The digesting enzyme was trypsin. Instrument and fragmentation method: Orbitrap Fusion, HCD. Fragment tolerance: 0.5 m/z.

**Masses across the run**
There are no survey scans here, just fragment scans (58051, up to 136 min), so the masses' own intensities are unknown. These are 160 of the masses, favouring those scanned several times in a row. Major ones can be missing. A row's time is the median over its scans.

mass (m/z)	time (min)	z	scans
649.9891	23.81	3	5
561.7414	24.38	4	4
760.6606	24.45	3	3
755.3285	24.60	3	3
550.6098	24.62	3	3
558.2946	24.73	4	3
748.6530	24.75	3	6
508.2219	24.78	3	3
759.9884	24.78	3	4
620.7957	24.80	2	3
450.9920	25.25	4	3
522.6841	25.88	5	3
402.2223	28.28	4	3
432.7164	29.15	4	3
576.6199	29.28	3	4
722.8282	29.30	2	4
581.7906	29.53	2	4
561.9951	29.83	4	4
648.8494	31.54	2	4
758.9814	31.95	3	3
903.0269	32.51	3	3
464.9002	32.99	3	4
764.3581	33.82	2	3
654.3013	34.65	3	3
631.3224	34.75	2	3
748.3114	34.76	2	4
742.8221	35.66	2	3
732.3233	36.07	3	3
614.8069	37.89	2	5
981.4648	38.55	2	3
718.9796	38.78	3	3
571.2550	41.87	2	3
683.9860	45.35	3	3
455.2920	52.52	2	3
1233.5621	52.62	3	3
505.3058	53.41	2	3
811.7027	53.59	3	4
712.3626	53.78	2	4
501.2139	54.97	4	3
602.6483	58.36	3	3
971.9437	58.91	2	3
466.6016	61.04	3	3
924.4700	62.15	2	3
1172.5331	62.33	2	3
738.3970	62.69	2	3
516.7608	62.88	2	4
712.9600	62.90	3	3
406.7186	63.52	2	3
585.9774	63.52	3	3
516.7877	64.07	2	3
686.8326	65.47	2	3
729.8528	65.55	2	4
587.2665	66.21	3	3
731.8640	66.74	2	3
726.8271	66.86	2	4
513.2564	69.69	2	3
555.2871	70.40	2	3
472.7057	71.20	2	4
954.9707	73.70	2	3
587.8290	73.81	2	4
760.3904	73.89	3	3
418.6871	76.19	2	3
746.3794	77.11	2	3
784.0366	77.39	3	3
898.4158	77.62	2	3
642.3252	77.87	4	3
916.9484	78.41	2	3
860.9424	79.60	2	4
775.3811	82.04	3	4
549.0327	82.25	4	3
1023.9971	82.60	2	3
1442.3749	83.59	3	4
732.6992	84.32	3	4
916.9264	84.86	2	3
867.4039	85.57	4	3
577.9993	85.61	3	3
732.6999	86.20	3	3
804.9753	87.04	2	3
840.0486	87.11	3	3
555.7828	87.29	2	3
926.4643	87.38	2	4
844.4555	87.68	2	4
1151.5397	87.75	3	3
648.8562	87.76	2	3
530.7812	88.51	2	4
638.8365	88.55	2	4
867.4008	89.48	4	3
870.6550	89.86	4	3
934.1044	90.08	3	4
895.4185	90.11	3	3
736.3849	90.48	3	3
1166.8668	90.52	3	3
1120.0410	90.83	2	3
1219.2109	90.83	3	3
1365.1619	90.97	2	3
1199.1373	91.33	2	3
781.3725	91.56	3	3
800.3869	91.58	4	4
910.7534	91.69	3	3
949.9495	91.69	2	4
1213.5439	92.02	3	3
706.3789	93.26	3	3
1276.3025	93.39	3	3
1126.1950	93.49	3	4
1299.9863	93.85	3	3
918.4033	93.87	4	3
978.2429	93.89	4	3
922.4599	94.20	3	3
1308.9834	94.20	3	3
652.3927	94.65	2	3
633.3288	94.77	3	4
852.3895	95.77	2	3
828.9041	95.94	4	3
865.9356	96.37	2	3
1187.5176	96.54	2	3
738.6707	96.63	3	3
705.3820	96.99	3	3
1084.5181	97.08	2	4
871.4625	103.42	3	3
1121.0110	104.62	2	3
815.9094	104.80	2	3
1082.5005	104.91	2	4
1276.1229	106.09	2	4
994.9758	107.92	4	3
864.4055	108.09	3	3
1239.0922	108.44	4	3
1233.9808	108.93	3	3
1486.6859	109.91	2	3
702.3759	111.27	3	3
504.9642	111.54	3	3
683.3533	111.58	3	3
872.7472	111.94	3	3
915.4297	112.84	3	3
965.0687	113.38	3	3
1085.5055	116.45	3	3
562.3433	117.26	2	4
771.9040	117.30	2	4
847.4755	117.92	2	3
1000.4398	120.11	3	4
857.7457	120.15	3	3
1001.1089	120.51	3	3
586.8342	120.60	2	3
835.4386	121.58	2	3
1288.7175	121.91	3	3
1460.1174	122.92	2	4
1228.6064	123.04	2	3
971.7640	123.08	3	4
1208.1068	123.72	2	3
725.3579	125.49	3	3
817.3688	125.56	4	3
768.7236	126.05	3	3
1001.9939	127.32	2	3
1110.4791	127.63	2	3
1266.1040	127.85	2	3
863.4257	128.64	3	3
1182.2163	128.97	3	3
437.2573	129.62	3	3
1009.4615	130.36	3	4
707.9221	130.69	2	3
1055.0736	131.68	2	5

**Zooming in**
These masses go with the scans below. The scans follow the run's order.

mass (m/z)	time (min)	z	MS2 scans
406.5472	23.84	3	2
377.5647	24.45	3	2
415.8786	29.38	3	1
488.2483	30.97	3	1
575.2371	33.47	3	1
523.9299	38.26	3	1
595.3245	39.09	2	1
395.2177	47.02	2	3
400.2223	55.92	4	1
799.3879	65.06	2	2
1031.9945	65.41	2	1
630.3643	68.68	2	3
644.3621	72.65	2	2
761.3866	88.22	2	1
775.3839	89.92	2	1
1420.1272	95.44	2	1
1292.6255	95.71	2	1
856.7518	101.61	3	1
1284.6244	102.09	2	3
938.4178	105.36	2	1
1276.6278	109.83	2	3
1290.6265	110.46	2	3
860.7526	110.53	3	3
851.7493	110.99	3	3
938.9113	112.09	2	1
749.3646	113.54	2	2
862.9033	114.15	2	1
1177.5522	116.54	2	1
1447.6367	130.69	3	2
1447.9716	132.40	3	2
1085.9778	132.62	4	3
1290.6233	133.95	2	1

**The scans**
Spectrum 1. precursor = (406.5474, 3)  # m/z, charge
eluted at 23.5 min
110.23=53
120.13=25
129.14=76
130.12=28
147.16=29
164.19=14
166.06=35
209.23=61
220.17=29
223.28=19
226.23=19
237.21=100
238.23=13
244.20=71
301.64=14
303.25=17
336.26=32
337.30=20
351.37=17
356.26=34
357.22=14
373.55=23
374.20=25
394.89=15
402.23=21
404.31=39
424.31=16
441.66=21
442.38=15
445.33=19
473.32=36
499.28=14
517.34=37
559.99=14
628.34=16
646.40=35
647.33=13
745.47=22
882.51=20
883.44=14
Likeliest peptide: VHVHVEEGSPK
Chance of being right: 99%
Annotation:
ion	m/z
immonium H	110.23
y1-H2O	129.14
y1	147.16
a2	209.23
y2-H2O	226.23
b2	237.21
y2	244.20
b3	336.26
b6++	351.37
y7++ or y10+++	373.55
y8++	441.66
a4	445.33
b4	473.32
y5-H2O	499.28
y5	517.34
y10++	559.99
y6-H2O	628.34
y6	646.40
y6 iso1	647.33
y7	745.47
y8	882.51
y8 iso1	883.44

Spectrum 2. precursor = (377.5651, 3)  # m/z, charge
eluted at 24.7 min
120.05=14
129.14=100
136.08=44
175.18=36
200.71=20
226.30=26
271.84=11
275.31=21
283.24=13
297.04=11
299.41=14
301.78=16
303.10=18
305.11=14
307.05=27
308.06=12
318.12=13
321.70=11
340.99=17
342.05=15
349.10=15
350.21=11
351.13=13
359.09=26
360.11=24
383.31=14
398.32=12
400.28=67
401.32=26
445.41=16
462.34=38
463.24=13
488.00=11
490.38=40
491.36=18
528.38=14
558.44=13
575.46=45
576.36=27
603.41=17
Likeliest peptide: RYGLLKPQR
Chance of being right: 99%
Annotation:
ion	m/z
a1	129.14
immonium Y	136.08
y1	175.18
y2 or b2-NH3	303.10
y3	400.28
y3 iso1	401.32
y8++	488.00
b4	490.38
b4 iso1	491.36
y4	528.38
b5	603.41

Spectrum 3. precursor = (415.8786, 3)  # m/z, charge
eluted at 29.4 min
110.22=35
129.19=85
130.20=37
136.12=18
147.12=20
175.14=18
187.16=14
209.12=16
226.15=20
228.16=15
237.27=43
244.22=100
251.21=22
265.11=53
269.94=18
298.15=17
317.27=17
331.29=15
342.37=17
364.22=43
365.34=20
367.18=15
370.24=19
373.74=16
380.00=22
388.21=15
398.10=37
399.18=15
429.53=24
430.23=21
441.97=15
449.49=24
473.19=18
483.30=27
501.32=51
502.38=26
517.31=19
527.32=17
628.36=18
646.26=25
Compared with scan 1, this peptide measures about 27.99 Da heavier. Recurring here: scan 1's y1, y2, y5, y6 and y8++. Shifted by that mass: scan 1's b2 to 265.11, b3 to 364.22, b4 to 501.32.
Likeliest peptide: [Formyl]-VHVHVEEGSPK
Chance of being right: 85%
Annotation:
ion	m/z
immonium H	110.22
y1-H2O	129.19
y1	147.12
y2-H2O	226.15
a2	237.27
y2	244.22
b4++	251.21
b2	265.11
y3	331.29
b3	364.22
y4-H2O	370.24
y4	388.21
y8++	441.97
b4-H2O	483.30
b4	501.32
y5	517.31
y6-H2O	628.36
y6	646.26

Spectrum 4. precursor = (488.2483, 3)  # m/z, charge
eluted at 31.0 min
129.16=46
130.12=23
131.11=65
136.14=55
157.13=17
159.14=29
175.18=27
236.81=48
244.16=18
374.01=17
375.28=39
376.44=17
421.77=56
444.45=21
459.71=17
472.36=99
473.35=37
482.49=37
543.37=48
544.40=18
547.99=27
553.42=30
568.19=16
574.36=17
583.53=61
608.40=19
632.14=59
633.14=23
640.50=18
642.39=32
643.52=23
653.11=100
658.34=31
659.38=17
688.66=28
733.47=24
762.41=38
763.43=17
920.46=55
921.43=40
Likeliest peptide: SAERPTYDAPTVR
Chance of being right: 99%
Annotation:
ion	m/z
a2	131.11
immonium Y	136.14
y1-H2O	157.13
b2	159.14
y1	175.18
y4++	236.81
y3	375.28
y4	472.36
y4 iso1	473.35
parent-H2O+++	482.49
y5	543.37
y5 iso1	544.40
b6	642.39
y11++	653.11
y6	658.34
y6 iso1	659.38
y12++	688.66
b8	920.46
b8 iso1	921.43

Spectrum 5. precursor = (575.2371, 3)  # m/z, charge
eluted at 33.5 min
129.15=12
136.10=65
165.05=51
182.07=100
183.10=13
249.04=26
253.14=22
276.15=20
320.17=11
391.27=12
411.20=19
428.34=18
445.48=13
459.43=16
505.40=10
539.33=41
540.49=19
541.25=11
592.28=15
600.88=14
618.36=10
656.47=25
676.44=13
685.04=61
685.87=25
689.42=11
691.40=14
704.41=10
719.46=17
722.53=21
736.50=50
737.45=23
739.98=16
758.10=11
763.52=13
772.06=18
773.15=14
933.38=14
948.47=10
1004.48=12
Likeliest peptide: SSVHQPGSHYCQGCAY
Chance of being right: 90%
Annotation:
ion	m/z
immonium Y	136.10
y1	182.07
y2	253.14
b4	411.20
b9++	459.43
b5	539.33
b5 iso1	540.49
b11++	592.28
b6-H2O	618.36
b12++	656.47
b13++	685.04
b14++	736.50
b15++	772.06

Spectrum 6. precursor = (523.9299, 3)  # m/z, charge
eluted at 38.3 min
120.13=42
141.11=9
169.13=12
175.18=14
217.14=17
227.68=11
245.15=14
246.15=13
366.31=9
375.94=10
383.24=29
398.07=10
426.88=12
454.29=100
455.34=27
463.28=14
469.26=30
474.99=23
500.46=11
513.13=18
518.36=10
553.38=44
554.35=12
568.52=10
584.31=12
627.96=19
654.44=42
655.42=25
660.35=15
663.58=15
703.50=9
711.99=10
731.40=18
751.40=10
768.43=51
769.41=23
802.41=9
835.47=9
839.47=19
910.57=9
Likeliest peptide: FPATENAANTVAHAR
Chance of being right: 99%
Annotation:
ion	m/z
immonium F	120.13
y1	175.18
a2	217.14
y4++	227.68
b2	245.15
y2	246.15
b7++ or y3-NH3	366.31
y7-H2O++	375.94
y3	383.24
y4	454.29
y4 iso1	455.34
y14+++	474.99
b10-H2O++	500.46
y10++	513.13
y5	553.38
y5 iso1	554.35
y11-H2O++	568.52
y12++	627.96
y6	654.44
b6	660.35
y13++	663.58
y14++	711.99
b7	731.40
y7-NH3	751.40
y7	768.43
y7 iso1	769.41
b8	802.41
y8	839.47
y9	910.57

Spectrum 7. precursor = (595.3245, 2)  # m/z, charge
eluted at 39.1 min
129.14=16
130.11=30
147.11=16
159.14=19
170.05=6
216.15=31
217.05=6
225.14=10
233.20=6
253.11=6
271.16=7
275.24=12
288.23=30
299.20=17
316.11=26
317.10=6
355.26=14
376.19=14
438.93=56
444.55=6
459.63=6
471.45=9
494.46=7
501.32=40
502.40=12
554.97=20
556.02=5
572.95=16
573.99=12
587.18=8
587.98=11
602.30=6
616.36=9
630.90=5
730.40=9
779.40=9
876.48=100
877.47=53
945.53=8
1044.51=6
Likeliest peptide: ESAATDVLQKK
Chance of being right: 50%
Alternatives: [Formyl]-TSATALGDKGLK (10%)
More than one peptide fits the precursor and some of the fragments.
Annotation for the leading candidate:
ion	m/z
y1-H2O	129.14
y1-NH3	130.11
y1	147.11
b3-NH3	271.16
y2	275.24
b3	288.23
y6	730.40

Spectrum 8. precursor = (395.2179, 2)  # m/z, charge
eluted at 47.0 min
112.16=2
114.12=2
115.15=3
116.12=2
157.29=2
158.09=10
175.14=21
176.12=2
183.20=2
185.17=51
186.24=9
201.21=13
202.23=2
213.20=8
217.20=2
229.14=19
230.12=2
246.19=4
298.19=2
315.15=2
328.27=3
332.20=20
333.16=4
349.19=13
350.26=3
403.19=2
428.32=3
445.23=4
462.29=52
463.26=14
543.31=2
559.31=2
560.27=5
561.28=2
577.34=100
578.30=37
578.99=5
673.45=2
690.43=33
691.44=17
Likeliest peptide: VLDICAR
Chance of being right: 90%
Annotation:
ion	m/z
y1-NH3	158.09
y1	175.14
a2	185.17
b2	213.20
y2-NH3	229.14
y2	246.19
b3	328.27
y3-NH3	332.20
y3	349.19
y3 iso1	350.26
y4-NH3	445.23
y4	462.29
y4 iso1	463.26
y5-H2O	559.31
y5-NH3	560.27
y5-NH3 iso1	561.28
y5	577.34
y5 iso1	578.30
y6	690.43
y6 iso1	691.44

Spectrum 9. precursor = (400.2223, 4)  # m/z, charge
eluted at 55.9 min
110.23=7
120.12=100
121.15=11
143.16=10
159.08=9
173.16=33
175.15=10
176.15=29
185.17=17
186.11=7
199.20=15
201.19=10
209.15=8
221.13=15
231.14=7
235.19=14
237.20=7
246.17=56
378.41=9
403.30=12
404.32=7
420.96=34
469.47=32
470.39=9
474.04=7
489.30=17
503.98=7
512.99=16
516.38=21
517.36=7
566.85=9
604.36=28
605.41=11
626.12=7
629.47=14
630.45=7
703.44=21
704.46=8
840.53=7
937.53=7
Likeliest peptide: FTVLISPHVN[Deamidated]KDAR
Chance of being right: 98%
Annotation:
ion	m/z
immonium H	110.23
immonium F	120.12
y1	175.15
a2	221.13
y2	246.17
y7++	420.96
y8++	469.47
y4	489.30
y9-H2O++	503.98
y9++	512.99
y5	604.36
y5 iso1	605.41
y11++	626.12
y6	703.44
y6 iso1	704.46
y7	840.53
y8	937.53

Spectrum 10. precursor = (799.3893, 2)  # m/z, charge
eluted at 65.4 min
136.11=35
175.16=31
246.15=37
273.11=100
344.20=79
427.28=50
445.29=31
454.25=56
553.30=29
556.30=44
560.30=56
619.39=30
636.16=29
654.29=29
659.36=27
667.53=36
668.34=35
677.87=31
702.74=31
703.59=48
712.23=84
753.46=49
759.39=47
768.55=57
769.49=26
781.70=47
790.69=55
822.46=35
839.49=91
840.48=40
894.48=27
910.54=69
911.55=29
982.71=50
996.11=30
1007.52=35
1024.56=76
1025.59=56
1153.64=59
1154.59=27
Compared with scan 6, the neutral mass is about 28.00 Da heavier. Shared peaks include scan 6's y1, y2, y4, y5, y6, y7, y8 and y9. Moved by the same mass: that scan's b2 to 273.11, b7 to 759.39.
Likeliest peptide: [Formyl]-FPATENAANTVAHAR
Chance of being right: 90%
Annotation:
ion	m/z
y1	175.16
y2	246.15
b2	273.11
b3	344.20
b4-H2O	427.28
b4	445.29
y4	454.25
y5	553.30
b5-H2O	556.30
y6	654.29
b7	759.39
y7	768.55
y7 iso1	769.49
parent-H2O++	790.69
y8	839.49
y8 iso1	840.48
y9	910.54
y9 iso1	911.55
y10	1024.56
y10 iso1	1025.59
y11	1153.64
y11 iso1	1154.59

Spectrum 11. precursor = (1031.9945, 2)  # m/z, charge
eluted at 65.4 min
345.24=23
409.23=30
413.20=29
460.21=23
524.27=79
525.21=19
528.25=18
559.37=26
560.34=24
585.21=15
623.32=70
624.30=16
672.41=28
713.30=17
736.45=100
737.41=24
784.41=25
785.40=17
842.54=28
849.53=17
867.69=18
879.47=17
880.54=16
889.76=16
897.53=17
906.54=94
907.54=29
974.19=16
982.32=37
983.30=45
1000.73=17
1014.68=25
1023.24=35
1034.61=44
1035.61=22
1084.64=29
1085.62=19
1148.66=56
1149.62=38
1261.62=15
Likeliest peptide: GGGTGTN[Deamidated]GQALNQGIIVDM[Oxidation]SR
Chance of being right: 85%
Alternatives: GGGTGTNGQ[Deamidated]ALNQGIIVDM[Oxidation]SR (5%)
The doubt is over which residue is modified.
Annotation for the leading candidate:
ion	m/z
y3	409.23
b6-H2O	413.20
y4	524.27
y4 iso1	525.21
b7-H2O	528.25
b8-H2O	585.21
y5	623.32
y5 iso1	624.30
b9-H2O	713.30
y6	736.45
y6 iso1	737.41
b10-H2O	784.41
y7	849.53
y16++	867.69
b11-H2O	897.53
y8	906.54
y8 iso1	907.54
parent-H2O++	1023.24
y9	1034.61
y9 iso1	1035.61
y10	1148.66
y10 iso1	1149.62
y11	1261.62

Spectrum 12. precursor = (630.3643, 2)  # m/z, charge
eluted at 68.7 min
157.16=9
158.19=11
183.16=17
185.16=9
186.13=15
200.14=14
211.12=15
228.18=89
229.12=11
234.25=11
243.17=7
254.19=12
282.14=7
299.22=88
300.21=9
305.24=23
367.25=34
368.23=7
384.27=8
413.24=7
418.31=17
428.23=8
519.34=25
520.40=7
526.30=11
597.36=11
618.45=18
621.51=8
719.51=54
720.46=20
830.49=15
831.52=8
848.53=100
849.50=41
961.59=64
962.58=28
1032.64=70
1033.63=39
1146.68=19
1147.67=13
Likeliest peptide: INALETVTIASK
Chance of being right: 99%
Annotation:
ion	m/z
a2	200.14
b2-NH3	211.12
b2	228.18
y2	234.25
b3-NH3	282.14
b3	299.22
y3	305.24
a4	384.27
y4	418.31
y5	519.34
y5 iso1	520.40
y6	618.45
parent-H2O++	621.51
y7	719.51
y7 iso1	720.46
y8-H2O	830.49
y8	848.53
y8 iso1	849.50
y9	961.59
y9 iso1	962.58
y10	1032.64
y10 iso1	1033.63
y11	1146.68
y11 iso1	1147.67

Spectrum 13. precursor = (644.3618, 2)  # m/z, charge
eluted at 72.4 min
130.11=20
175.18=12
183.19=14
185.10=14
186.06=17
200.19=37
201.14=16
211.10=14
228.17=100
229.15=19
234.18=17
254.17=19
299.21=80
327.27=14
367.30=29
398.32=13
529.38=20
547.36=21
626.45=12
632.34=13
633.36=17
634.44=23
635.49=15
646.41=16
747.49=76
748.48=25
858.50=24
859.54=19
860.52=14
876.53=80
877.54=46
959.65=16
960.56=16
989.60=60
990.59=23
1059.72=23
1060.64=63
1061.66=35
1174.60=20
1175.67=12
Relative to scan 12, this peptide measures about 28.00 Da heavier. The peaks in common include scan 12's b2, b3 and y2. Shifted by that mass: scan 12's y5 to 547.36, y6 to 646.41, y7 to 747.49, y8 to 876.53, y9 to 989.60.
Likeliest peptide: INALETVT[Formyl]IASK
Chance of being right: 75%
Alternatives: INALETVTIAS[Formyl]K (10%)
The doubt is over which residue is modified.
Annotation for the leading candidate:
ion	m/z
y1-NH3	130.11
a2	200.19
b2-NH3	211.10
b2	228.17
y2	234.18
b3	299.21
y5-H2O	529.38
y5	547.36
y6	646.41
y7	747.49
y7 iso1	748.48
y8-H2O	858.50
y8	876.53
y8 iso1	877.54
y9	989.60
y9 iso1	990.59
y10	1060.64
y10 iso1	1061.66
y11	1174.60
y11 iso1	1175.67

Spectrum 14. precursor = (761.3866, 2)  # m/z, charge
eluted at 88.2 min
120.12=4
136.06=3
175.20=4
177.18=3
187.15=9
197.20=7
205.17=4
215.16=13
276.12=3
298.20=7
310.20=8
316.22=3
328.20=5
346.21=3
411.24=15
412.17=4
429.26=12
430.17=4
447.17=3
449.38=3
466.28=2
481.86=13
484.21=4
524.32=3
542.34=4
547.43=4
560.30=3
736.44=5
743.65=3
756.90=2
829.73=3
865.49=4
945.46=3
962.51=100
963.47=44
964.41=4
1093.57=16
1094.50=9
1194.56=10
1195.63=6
Likeliest peptide: LTLTMPETMSIER
Chance of being right: 99%
Annotation:
ion	m/z
y1	175.20
a2	187.15
b2-H2O	197.20
b2	215.16
b3-H2O	310.20
b3	328.20
b4-H2O	411.24
b4-H2O iso1	412.17
b4	429.26
b4 iso1	430.17
y8++	481.86
b5-H2O	542.34
y9++	547.43
b5	560.30
y6	736.44
y7	865.49
y8-NH3	945.46
y8	962.51
y8 iso1	963.47
y9	1093.57
y9 iso1	1094.50
y10	1194.56
y10 iso1	1195.63

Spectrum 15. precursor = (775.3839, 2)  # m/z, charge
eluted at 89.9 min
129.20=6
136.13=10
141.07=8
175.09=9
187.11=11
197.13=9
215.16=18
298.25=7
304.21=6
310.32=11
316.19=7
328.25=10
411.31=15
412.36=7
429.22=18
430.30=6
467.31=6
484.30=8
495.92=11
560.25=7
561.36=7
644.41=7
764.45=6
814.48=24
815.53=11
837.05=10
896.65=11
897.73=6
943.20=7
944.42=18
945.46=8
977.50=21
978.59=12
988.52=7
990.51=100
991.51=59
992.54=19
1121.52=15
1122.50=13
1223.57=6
Compared with scan 14, the neutral mass is about 27.99 Da heavier. Shared peaks include that scan's b2, b3, b4, b5 and y1. Moved by the same mass, divided by the ion's charge: that scan's y6 to 764.45, y8 to 990.51, y8++ to 495.92, y9 to 1121.52, y9++ to 561.36.
Likeliest peptide: LTLTMPETMS[Formyl]IER
Chance of being right: 55%
Alternatives: LTLTMPET[Formyl]MSIER (30%)
The doubt is over which residue is modified.
Annotation for the leading candidate:
ion	m/z
y1	175.09
a2	187.11
b2-H2O	197.13
b2	215.16
y2	304.21
b3-H2O	310.32
b3	328.25
b4-H2O	411.31
b4	429.22
b4 iso1	430.30
y8++	495.92
b5	560.25
y9++	561.36
y6	764.45
y8	990.51
y8 iso1	991.51
y9	1121.52
y9 iso1	1122.50

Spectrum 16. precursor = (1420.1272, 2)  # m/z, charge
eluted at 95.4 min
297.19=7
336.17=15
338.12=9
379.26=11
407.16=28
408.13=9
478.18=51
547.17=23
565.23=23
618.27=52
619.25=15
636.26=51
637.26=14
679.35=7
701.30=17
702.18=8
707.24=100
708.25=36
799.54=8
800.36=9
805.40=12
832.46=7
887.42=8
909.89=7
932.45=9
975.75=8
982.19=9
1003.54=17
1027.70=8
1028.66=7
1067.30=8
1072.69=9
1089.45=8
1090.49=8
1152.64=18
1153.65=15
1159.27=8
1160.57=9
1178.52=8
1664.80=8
Likeliest peptide: [Gln->pyro-Glu]-QSHAASAAPQASSPPDYTMAWAEYYR
Chance of being right: 99%
Annotation:
ion	m/z
b3	336.17
y2	338.12
a4	379.26
b4	407.16
b4 iso1	408.13
b5	478.18
b6-H2O	547.17
b6	565.23
b7-H2O	618.27
b7	636.26
b7 iso1	637.26
a8	679.35
y5	701.30
y5 iso1	702.18
b8	707.24
b8 iso1	708.25
y6	887.42
y15-H2O++	909.89
b10	932.45
b11	1003.54
y18++	1067.30
y8	1089.45
b12	1090.49
b13-NH3	1160.57

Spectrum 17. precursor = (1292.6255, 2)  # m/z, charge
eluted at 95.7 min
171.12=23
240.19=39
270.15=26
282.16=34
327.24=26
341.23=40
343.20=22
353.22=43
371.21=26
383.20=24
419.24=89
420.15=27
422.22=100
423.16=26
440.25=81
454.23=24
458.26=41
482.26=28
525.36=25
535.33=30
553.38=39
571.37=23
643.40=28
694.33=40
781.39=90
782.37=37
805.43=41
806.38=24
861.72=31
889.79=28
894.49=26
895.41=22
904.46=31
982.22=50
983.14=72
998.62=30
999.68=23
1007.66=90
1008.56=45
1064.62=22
Likeliest peptide: VASISLPTSCASAGTQCLISGW[+31.9898]GNTK
Chance of being right: 40%
Annotation:
ion	m/z
b2	171.12
b3-H2O	240.19
a4	343.20
b4-H2O	353.22
b4	371.21
y4	419.24
y4 iso1	420.15
b5-H2O	440.25
b5	458.26
b6-H2O	553.38
b6	571.37
y6	694.33
y7	781.39
y7 iso1	782.37
y8	894.49
y20-H2O++	998.62
y9 or y20++	1007.66

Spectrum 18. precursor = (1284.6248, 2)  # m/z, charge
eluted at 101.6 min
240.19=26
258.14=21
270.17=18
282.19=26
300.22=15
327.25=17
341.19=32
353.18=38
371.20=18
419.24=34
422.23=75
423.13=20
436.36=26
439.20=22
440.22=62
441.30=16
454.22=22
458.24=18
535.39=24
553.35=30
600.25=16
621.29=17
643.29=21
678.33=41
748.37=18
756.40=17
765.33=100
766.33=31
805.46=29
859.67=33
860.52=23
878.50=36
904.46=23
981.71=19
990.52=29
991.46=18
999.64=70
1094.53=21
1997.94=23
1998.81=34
Likeliest peptide: VASISLPTSCASAGTQCLISGW[+15.9949]GNTK
Chance of being right: 40%
Annotation:
ion	m/z
b3-H2O	240.19
b3	258.14
b4-H2O	353.18
b4	371.20
y4	419.24
b5-H2O	440.22
b5-H2O iso1	441.30
b5	458.24
b6-H2O	553.35
y5	621.29
y6	678.33
y7-NH3	748.37
y7	765.33
y7 iso1	766.33
y16++	805.46
y8	878.50
y20-H2O++	990.52
y20++	999.64
y10	1094.53
y20	1997.94
y20 iso1	1998.81

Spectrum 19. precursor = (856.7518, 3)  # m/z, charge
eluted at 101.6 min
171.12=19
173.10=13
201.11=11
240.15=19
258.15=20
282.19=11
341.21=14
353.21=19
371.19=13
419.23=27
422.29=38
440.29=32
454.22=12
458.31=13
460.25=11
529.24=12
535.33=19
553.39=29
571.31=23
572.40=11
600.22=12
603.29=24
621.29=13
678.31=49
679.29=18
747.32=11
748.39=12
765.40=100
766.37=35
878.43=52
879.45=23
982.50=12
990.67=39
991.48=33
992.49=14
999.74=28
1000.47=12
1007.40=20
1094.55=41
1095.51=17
Likeliest peptide: VASISLPTSCASAGTQCLISGW[+15.9949]GNTK
Chance of being right: 40%
Annotation:
ion	m/z
b2	171.12
b3-H2O	240.15
b3	258.15
b4-H2O	353.21
b4	371.19
y4	419.23
b5-H2O	440.29
b5	458.31
b6-H2O	553.39
b6	571.31
b6 iso1	572.40
y5-H2O	603.29
y5	621.29
y6	678.31
y6 iso1	679.29
y7-H2O	747.32
y7-NH3	748.39
y7	765.40
y7 iso1	766.37
y8	878.43
y8 iso1	879.45
y20-H2O++	990.67
y9	991.48
y9 iso1	992.49
y20++	999.74
y10	1094.55
y10 iso1	1095.51

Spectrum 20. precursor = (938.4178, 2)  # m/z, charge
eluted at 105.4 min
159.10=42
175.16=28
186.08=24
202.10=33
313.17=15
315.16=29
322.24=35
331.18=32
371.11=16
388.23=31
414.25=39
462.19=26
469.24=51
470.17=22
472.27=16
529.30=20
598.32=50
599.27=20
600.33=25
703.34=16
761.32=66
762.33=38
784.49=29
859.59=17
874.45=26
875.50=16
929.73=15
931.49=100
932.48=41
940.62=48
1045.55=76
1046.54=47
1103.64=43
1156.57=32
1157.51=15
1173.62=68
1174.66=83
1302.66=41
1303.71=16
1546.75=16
Likeliest peptide: NSEGWEQNGLYEFFR
Chance of being right: 99%
Annotation:
ion	m/z
immonium W	159.10
y1	175.16
b2	202.10
b3-H2O	313.17
y2	322.24
b3	331.18
b4-NH3	371.11
b4	388.23
y3	469.24
y3 iso1	470.17
y4	598.32
y4 iso1	599.27
b6	703.34
y5	761.32
y5 iso1	762.33
y6	874.45
y6 iso1	875.50
parent-H2O++	929.73
y7	931.49
y7 iso1	932.48
y8	1045.55
y8 iso1	1046.54
y9-NH3	1156.57
y9-NH3 iso1	1157.51
y9	1173.62
y10	1302.66
y10 iso1	1303.71

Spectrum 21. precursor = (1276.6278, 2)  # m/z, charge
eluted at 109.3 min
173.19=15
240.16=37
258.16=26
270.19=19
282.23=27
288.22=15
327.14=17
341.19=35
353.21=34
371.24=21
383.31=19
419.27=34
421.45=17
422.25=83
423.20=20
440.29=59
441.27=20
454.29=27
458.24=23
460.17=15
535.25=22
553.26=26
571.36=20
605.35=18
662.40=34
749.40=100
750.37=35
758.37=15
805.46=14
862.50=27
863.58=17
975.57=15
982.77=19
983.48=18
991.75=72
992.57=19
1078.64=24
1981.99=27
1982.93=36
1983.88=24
Likeliest peptide: VASISLPTSCASAGTQCLISGWGNTK
Chance of being right: 90%
Annotation:
ion	m/z
b3-H2O	240.16
b3	258.16
b4-H2O	353.21
b4	371.24
y4	419.27
b5-H2O	440.29
b5-H2O iso1	441.27
b5	458.24
b6-H2O	553.26
b6	571.36
y5	605.35
y6	662.40
y7	749.40
y7 iso1	750.37
y8	862.50
y8 iso1	863.58
y9	975.57
y20-H2O++	982.77
y20++	991.75
y10	1078.64
y20	1981.99
y20 iso1	1982.93

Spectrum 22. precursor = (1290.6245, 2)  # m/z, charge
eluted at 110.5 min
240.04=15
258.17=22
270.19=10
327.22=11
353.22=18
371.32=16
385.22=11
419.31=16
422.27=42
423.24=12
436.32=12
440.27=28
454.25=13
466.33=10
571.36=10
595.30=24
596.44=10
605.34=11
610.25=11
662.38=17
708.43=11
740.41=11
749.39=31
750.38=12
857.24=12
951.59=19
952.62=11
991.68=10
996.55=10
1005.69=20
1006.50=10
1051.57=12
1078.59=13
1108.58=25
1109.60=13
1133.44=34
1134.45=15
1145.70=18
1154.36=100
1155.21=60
Likeliest peptide: VASISLPTSCAS[+27.9949]AGTQCLISGWGNTK
Chance of being right: 15%
Alternatives: VASISLPTS[+27.9949]CASAGTQCLISGWGNTK (15%); VASISLPT[+27.9949]SCASAGTQCLISGWGNTK (5%); VASISLPTSCASAGT[+27.9949]QCLISGWGNTK (5%)
The doubt is over which residue is modified.
Annotation for the leading candidate:
ion	m/z
b3	258.17
b4-H2O	353.22
b4	371.32
y4	419.31
b5-H2O	440.27
b6	571.36
y5	605.34
y6	662.38
y7	749.39
y7 iso1	750.38
y20++	1005.69
y10	1078.59
b12	1145.70

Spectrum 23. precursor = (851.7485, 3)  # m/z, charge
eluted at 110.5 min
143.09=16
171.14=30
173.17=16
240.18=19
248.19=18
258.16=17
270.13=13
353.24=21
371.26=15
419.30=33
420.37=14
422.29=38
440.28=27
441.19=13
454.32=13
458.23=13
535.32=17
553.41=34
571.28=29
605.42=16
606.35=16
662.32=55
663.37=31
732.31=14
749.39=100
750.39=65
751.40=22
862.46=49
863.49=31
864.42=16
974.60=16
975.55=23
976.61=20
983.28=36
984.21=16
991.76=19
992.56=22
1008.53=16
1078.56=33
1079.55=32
Likeliest peptide: VASISLPTSCASAGTQCLISGWGN[+0.9840]TK
Chance of being right: 40%
Alternatives: VASISLPTSCASAGTQ[+0.9840]CLISGWGNTK (40%)
The doubt is over which residue is modified.
Annotation for the leading candidate:
ion	m/z
a2	143.09
b2	171.14
b3-H2O	240.18
y2	248.19
b3	258.16
b4-H2O	353.24
b4	371.26
b5-H2O	440.28
b5	458.23
b6-H2O	553.41
b6	571.28
y5	606.35
y6	663.37
y7-H2O	732.31
y7	750.39
y7 iso1	751.40
y8	863.49
y8 iso1	864.42
b21++	974.60
y10	1079.55

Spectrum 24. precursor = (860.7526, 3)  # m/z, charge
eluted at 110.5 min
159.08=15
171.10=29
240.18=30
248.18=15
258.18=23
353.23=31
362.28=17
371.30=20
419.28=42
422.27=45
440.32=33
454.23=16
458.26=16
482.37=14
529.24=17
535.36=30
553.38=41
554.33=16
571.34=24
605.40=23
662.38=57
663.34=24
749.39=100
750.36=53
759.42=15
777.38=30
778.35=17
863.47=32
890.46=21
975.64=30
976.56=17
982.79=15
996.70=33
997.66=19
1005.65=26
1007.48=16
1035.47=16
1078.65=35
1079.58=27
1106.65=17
Likeliest peptide: VASISLPTS[+27.9949]CASAGTQCLISGWGNTK
Chance of being right: 10%
Alternatives: VASISLPTSCAS[+27.9949]AGTQCLISGWGNTK (10%); VASISLPTSCASAGT[+27.9949]QCLISGWGNTK (5%); VASISLPT[+27.9949]SCASAGTQCLISGWGNTK (5%)
The doubt is over which residue is modified.
Annotation for the leading candidate:
ion	m/z
immonium W	159.08
b2	171.10
b3-H2O	240.18
y2	248.18
b3	258.18
b4-H2O	353.23
y3	362.28
b4	371.30
y4	419.28
b5-H2O	440.32
b5	458.26
b6-H2O	553.38
b6-H2O iso1	554.33
b6	571.34
y5	605.40
y6	662.38
y6 iso1	663.34
y7	749.39
y7 iso1	750.36
y9	975.64
y9 iso1	976.56
y20++	1005.65
y10	1078.65
y10 iso1	1079.58

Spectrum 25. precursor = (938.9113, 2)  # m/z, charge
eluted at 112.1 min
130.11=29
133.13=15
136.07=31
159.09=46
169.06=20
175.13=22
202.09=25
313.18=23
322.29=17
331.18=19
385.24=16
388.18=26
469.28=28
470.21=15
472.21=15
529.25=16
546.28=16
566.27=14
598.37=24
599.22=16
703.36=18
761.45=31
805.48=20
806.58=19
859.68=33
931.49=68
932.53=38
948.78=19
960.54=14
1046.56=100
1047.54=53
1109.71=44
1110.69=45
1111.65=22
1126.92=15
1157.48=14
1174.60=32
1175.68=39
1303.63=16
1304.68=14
Against scan 20, the neutral mass is about 0.99 Da heavier. Shared peaks include scan 20's b4, b6, y1, y2, y3, y4, y5 and y7.
Likeliest peptide: NSEGWEQN[Deamidated]GLYEFFR
Chance of being right: 90%
Annotation:
ion	m/z
immonium Y	136.07
immonium W	159.09
y1	175.13
b2	202.09
b3-H2O	313.18
y2	322.29
b3	331.18
b4	388.18
y3	469.28
a5	546.28
y4	598.37
b6	703.36
y5	761.45
y7	931.49
y7 iso1	932.53
y8	1046.56
y8 iso1	1047.54
y9-NH3	1157.48
y9	1174.60
y10	1303.63
y10 iso1	1304.68

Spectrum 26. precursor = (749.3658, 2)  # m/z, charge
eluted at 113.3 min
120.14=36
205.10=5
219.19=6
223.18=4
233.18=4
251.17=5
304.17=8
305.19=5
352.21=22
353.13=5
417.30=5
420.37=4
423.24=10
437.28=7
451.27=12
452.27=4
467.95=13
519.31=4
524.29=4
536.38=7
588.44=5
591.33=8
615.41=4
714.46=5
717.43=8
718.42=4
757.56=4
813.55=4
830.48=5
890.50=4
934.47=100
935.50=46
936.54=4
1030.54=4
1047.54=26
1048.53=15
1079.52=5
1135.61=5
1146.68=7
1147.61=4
Likeliest peptide: FGFVLPMDECLAR
Chance of being right: 90%
Annotation:
ion	m/z
b2	205.10
b3	352.21
b3 iso1	353.13
a4	423.24
b4	451.27
b4 iso1	452.27
y8++	467.95
y9++	524.29
a5	536.38
y5	591.33
y8	934.47
y8 iso1	935.50
y9-NH3	1030.54
y9	1047.54
y9 iso1	1048.53
y10	1146.68
y10 iso1	1147.61

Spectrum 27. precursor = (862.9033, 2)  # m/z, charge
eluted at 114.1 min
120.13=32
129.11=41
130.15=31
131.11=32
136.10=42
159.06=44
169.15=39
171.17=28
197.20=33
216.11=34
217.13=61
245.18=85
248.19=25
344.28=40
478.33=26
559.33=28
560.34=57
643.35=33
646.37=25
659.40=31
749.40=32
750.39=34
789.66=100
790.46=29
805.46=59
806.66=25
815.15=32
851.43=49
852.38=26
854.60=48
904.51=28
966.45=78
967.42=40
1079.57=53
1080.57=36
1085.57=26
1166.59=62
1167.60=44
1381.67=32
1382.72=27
Likeliest peptide: FPVSQSIDELMEACR
Chance of being right: 90%
Annotation:
ion	m/z
a2	217.13
b2	245.18
b3	344.28
y4	478.33
b5	559.33
b6	646.37
y14++	789.66
y7	851.43
y7 iso1	852.38
y8	966.45
y8 iso1	967.42
y9	1079.57
y9 iso1	1080.57
y10	1166.59
y10 iso1	1167.60
y12	1381.67
y12 iso1	1382.72

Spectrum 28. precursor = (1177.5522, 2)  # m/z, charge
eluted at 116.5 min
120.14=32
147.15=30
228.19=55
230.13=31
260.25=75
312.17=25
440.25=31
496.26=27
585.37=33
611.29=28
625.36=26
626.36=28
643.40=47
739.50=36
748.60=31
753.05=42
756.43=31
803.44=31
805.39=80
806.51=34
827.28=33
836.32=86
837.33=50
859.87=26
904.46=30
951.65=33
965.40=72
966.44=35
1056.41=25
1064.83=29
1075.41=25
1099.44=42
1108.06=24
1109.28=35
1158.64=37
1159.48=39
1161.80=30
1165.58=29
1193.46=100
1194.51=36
Likeliest peptide: [Formyl]-EMFREDEPMPLTSGEFAVLK
Chance of being right: 30%
Annotation:
ion	m/z
immonium F	120.14
y1	147.15
y2	260.25
b12++	753.05
b6	836.32
b6 iso1	837.33
y9	951.65
b7	965.40
b7 iso1	966.44
y11	1161.80
a9	1165.58
b9	1193.46
b9 iso1	1194.51

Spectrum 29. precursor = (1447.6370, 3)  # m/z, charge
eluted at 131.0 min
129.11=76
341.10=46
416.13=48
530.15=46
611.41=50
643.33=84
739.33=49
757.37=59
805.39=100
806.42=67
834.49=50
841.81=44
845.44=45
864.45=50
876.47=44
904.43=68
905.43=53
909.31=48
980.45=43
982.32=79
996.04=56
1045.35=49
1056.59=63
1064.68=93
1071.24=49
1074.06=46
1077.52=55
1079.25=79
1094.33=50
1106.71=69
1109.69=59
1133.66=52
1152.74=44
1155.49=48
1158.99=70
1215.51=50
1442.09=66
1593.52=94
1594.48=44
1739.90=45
Likeliest peptide: KISSLSFTLEEEEEGGEEEEEAAMYEEEMEREEITTK
Chance of being right: 60%
Annotation:
ion	m/z
y1-H2O	129.11
b4	416.13
b8	864.45
y7	876.47
y16++	980.45
y27+++	1079.25
b10	1106.71
y18++	1109.69

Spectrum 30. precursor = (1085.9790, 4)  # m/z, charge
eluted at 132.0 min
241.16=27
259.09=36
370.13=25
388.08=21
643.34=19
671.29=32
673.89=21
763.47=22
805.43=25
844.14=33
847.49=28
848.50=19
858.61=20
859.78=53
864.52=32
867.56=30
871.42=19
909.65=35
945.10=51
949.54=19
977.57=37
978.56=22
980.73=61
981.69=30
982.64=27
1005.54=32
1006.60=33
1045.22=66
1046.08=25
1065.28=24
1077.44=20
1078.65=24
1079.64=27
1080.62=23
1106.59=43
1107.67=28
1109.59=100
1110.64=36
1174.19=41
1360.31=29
Likeliest peptide: KISSLSFTLEEEEEGGEEEEEAAMYEEEMEREEITTK
Chance of being right: 90%
Annotation:
ion	m/z
b7	763.47
y13++	844.14
b8-NH3	847.49
b8-NH3 iso1	848.50
y7-H2O	858.61
b8	864.52
y14++	909.65
y15++	945.10
a9	949.54
b9	977.57
b9 iso1	978.56
y16++	980.73
y8	1005.54
y17++	1045.22
a10	1078.65
b10	1106.59
b10 iso1	1107.67
y18++	1109.59
y19++	1174.19
y23++	1360.31

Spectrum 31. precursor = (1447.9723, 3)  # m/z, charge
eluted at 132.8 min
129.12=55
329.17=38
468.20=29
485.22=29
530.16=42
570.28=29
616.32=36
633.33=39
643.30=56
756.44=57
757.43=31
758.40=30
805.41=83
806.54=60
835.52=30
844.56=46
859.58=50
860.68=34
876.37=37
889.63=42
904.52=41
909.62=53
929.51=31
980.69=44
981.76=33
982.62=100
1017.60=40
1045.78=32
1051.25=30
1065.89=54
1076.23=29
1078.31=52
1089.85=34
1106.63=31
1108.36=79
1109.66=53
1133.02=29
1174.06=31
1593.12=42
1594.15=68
Likeliest peptide: KISSLSFTLEEEEEGGEEEEEAAMYEEEMEREEITTK selected as M+1
Chance of being right: 90%
Annotation:
ion	m/z
y1-H2O	129.12
b3	329.17
b6	616.32
y10++	633.33
y7	876.37
y14++	909.62
y16++	980.69
b10	1106.63
y18++	1109.66
y19++	1174.06

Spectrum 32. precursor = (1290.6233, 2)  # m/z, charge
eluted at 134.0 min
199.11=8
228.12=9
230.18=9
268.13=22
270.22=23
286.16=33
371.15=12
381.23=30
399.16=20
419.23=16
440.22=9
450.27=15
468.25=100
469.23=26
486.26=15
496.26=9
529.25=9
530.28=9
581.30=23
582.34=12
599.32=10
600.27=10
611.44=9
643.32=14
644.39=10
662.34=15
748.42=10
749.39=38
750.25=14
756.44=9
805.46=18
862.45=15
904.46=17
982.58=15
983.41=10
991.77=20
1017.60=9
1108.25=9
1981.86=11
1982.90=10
Likeliest peptide: [+27.9949]-VASISLPTSCASAGTQCLISGWGNTK
Chance of being right: 40%
Annotation:
ion	m/z
b2	199.11
y2-H2O	230.18
b3-H2O	268.13
b3	286.16
a4	371.15
b4-H2O	381.23
b4	399.16
y4	419.23
b5-H2O	468.25
b5-H2O iso1	469.23
b5	486.26
b6-H2O	581.30
b6-H2O iso1	582.34
b6	599.32
y6	662.34
y7	749.39
y7 iso1	750.25
y8	862.45
y20-H2O++	982.58
y20++	991.77
y20	1981.86
y20 iso1	1982.90

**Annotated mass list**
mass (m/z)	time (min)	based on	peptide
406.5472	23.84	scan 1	VHVHVEEGSPK
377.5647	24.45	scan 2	RYGLLKPQR
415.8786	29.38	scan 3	[Formyl]-VHVHVEEGSPK
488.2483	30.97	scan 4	SAERPTYDAPTVR
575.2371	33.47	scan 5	SSVHQPGSHYCQGCAY
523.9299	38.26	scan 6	FPATENAANTVAHAR
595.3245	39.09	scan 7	ESAATDVLQKK (uncertain)
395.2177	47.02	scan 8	VLDICAR
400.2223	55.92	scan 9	FTVLISPHVN[Deamidated]KDAR
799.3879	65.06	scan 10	[Formyl]-FPATENAANTVAHAR
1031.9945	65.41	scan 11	GGGTGTN[Deamidated]GQALNQGIIVDM[Oxidation]SR (site uncertain)
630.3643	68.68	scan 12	INALETVTIASK
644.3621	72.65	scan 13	INALETVT[Formyl]IASK (site uncertain)
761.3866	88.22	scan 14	LTLTMPETMSIER
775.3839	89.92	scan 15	LTLTMPETMS[Formyl]IER (site uncertain)
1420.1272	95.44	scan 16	[Gln->pyro-Glu]-QSHAASAAPQASSPPDYTMAWAEYYR
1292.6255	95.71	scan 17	VASISLPTSCASAGTQCLISGW[+31.9898]GNTK (only a guess)
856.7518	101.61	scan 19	VASISLPTSCASAGTQCLISGW[+15.9949]GNTK (only a guess)
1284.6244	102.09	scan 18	VASISLPTSCASAGTQCLISGW[+15.9949]GNTK (only a guess)
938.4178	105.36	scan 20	NSEGWEQNGLYEFFR
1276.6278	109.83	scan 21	VASISLPTSCASAGTQCLISGWGNTK
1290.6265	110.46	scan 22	VASISLPTSCAS[+27.9949]AGTQCLISGWGNTK (only a guess)
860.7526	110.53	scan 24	VASISLPTS[+27.9949]CASAGTQCLISGWGNTK (only a guess)
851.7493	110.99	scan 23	VASISLPTSCASAGTQCLISGWGN[+0.9840]TK (only a guess)
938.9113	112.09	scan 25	NSEGWEQN[Deamidated]GLYEFFR
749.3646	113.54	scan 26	FGFVLPMDECLAR
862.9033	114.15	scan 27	FPVSQSIDELMEACR
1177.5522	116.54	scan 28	[Formyl]-EMFREDEPMPLTSGEFAVLK (only a guess)
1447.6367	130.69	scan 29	KISSLSFTLEEEEEGGEEEEEAAMYEEEMEREEITTK (uncertain)
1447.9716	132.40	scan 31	KISSLSFTLEEEEEGGEEEEEAAMYEEEMEREEITTK selected as M+1
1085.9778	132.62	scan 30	KISSLSFTLEEEEEGGEEEEEAAMYEEEMEREEITTK
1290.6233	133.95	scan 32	[+27.9949]-VASISLPTSCASAGTQCLISGWGNTK (only a guess)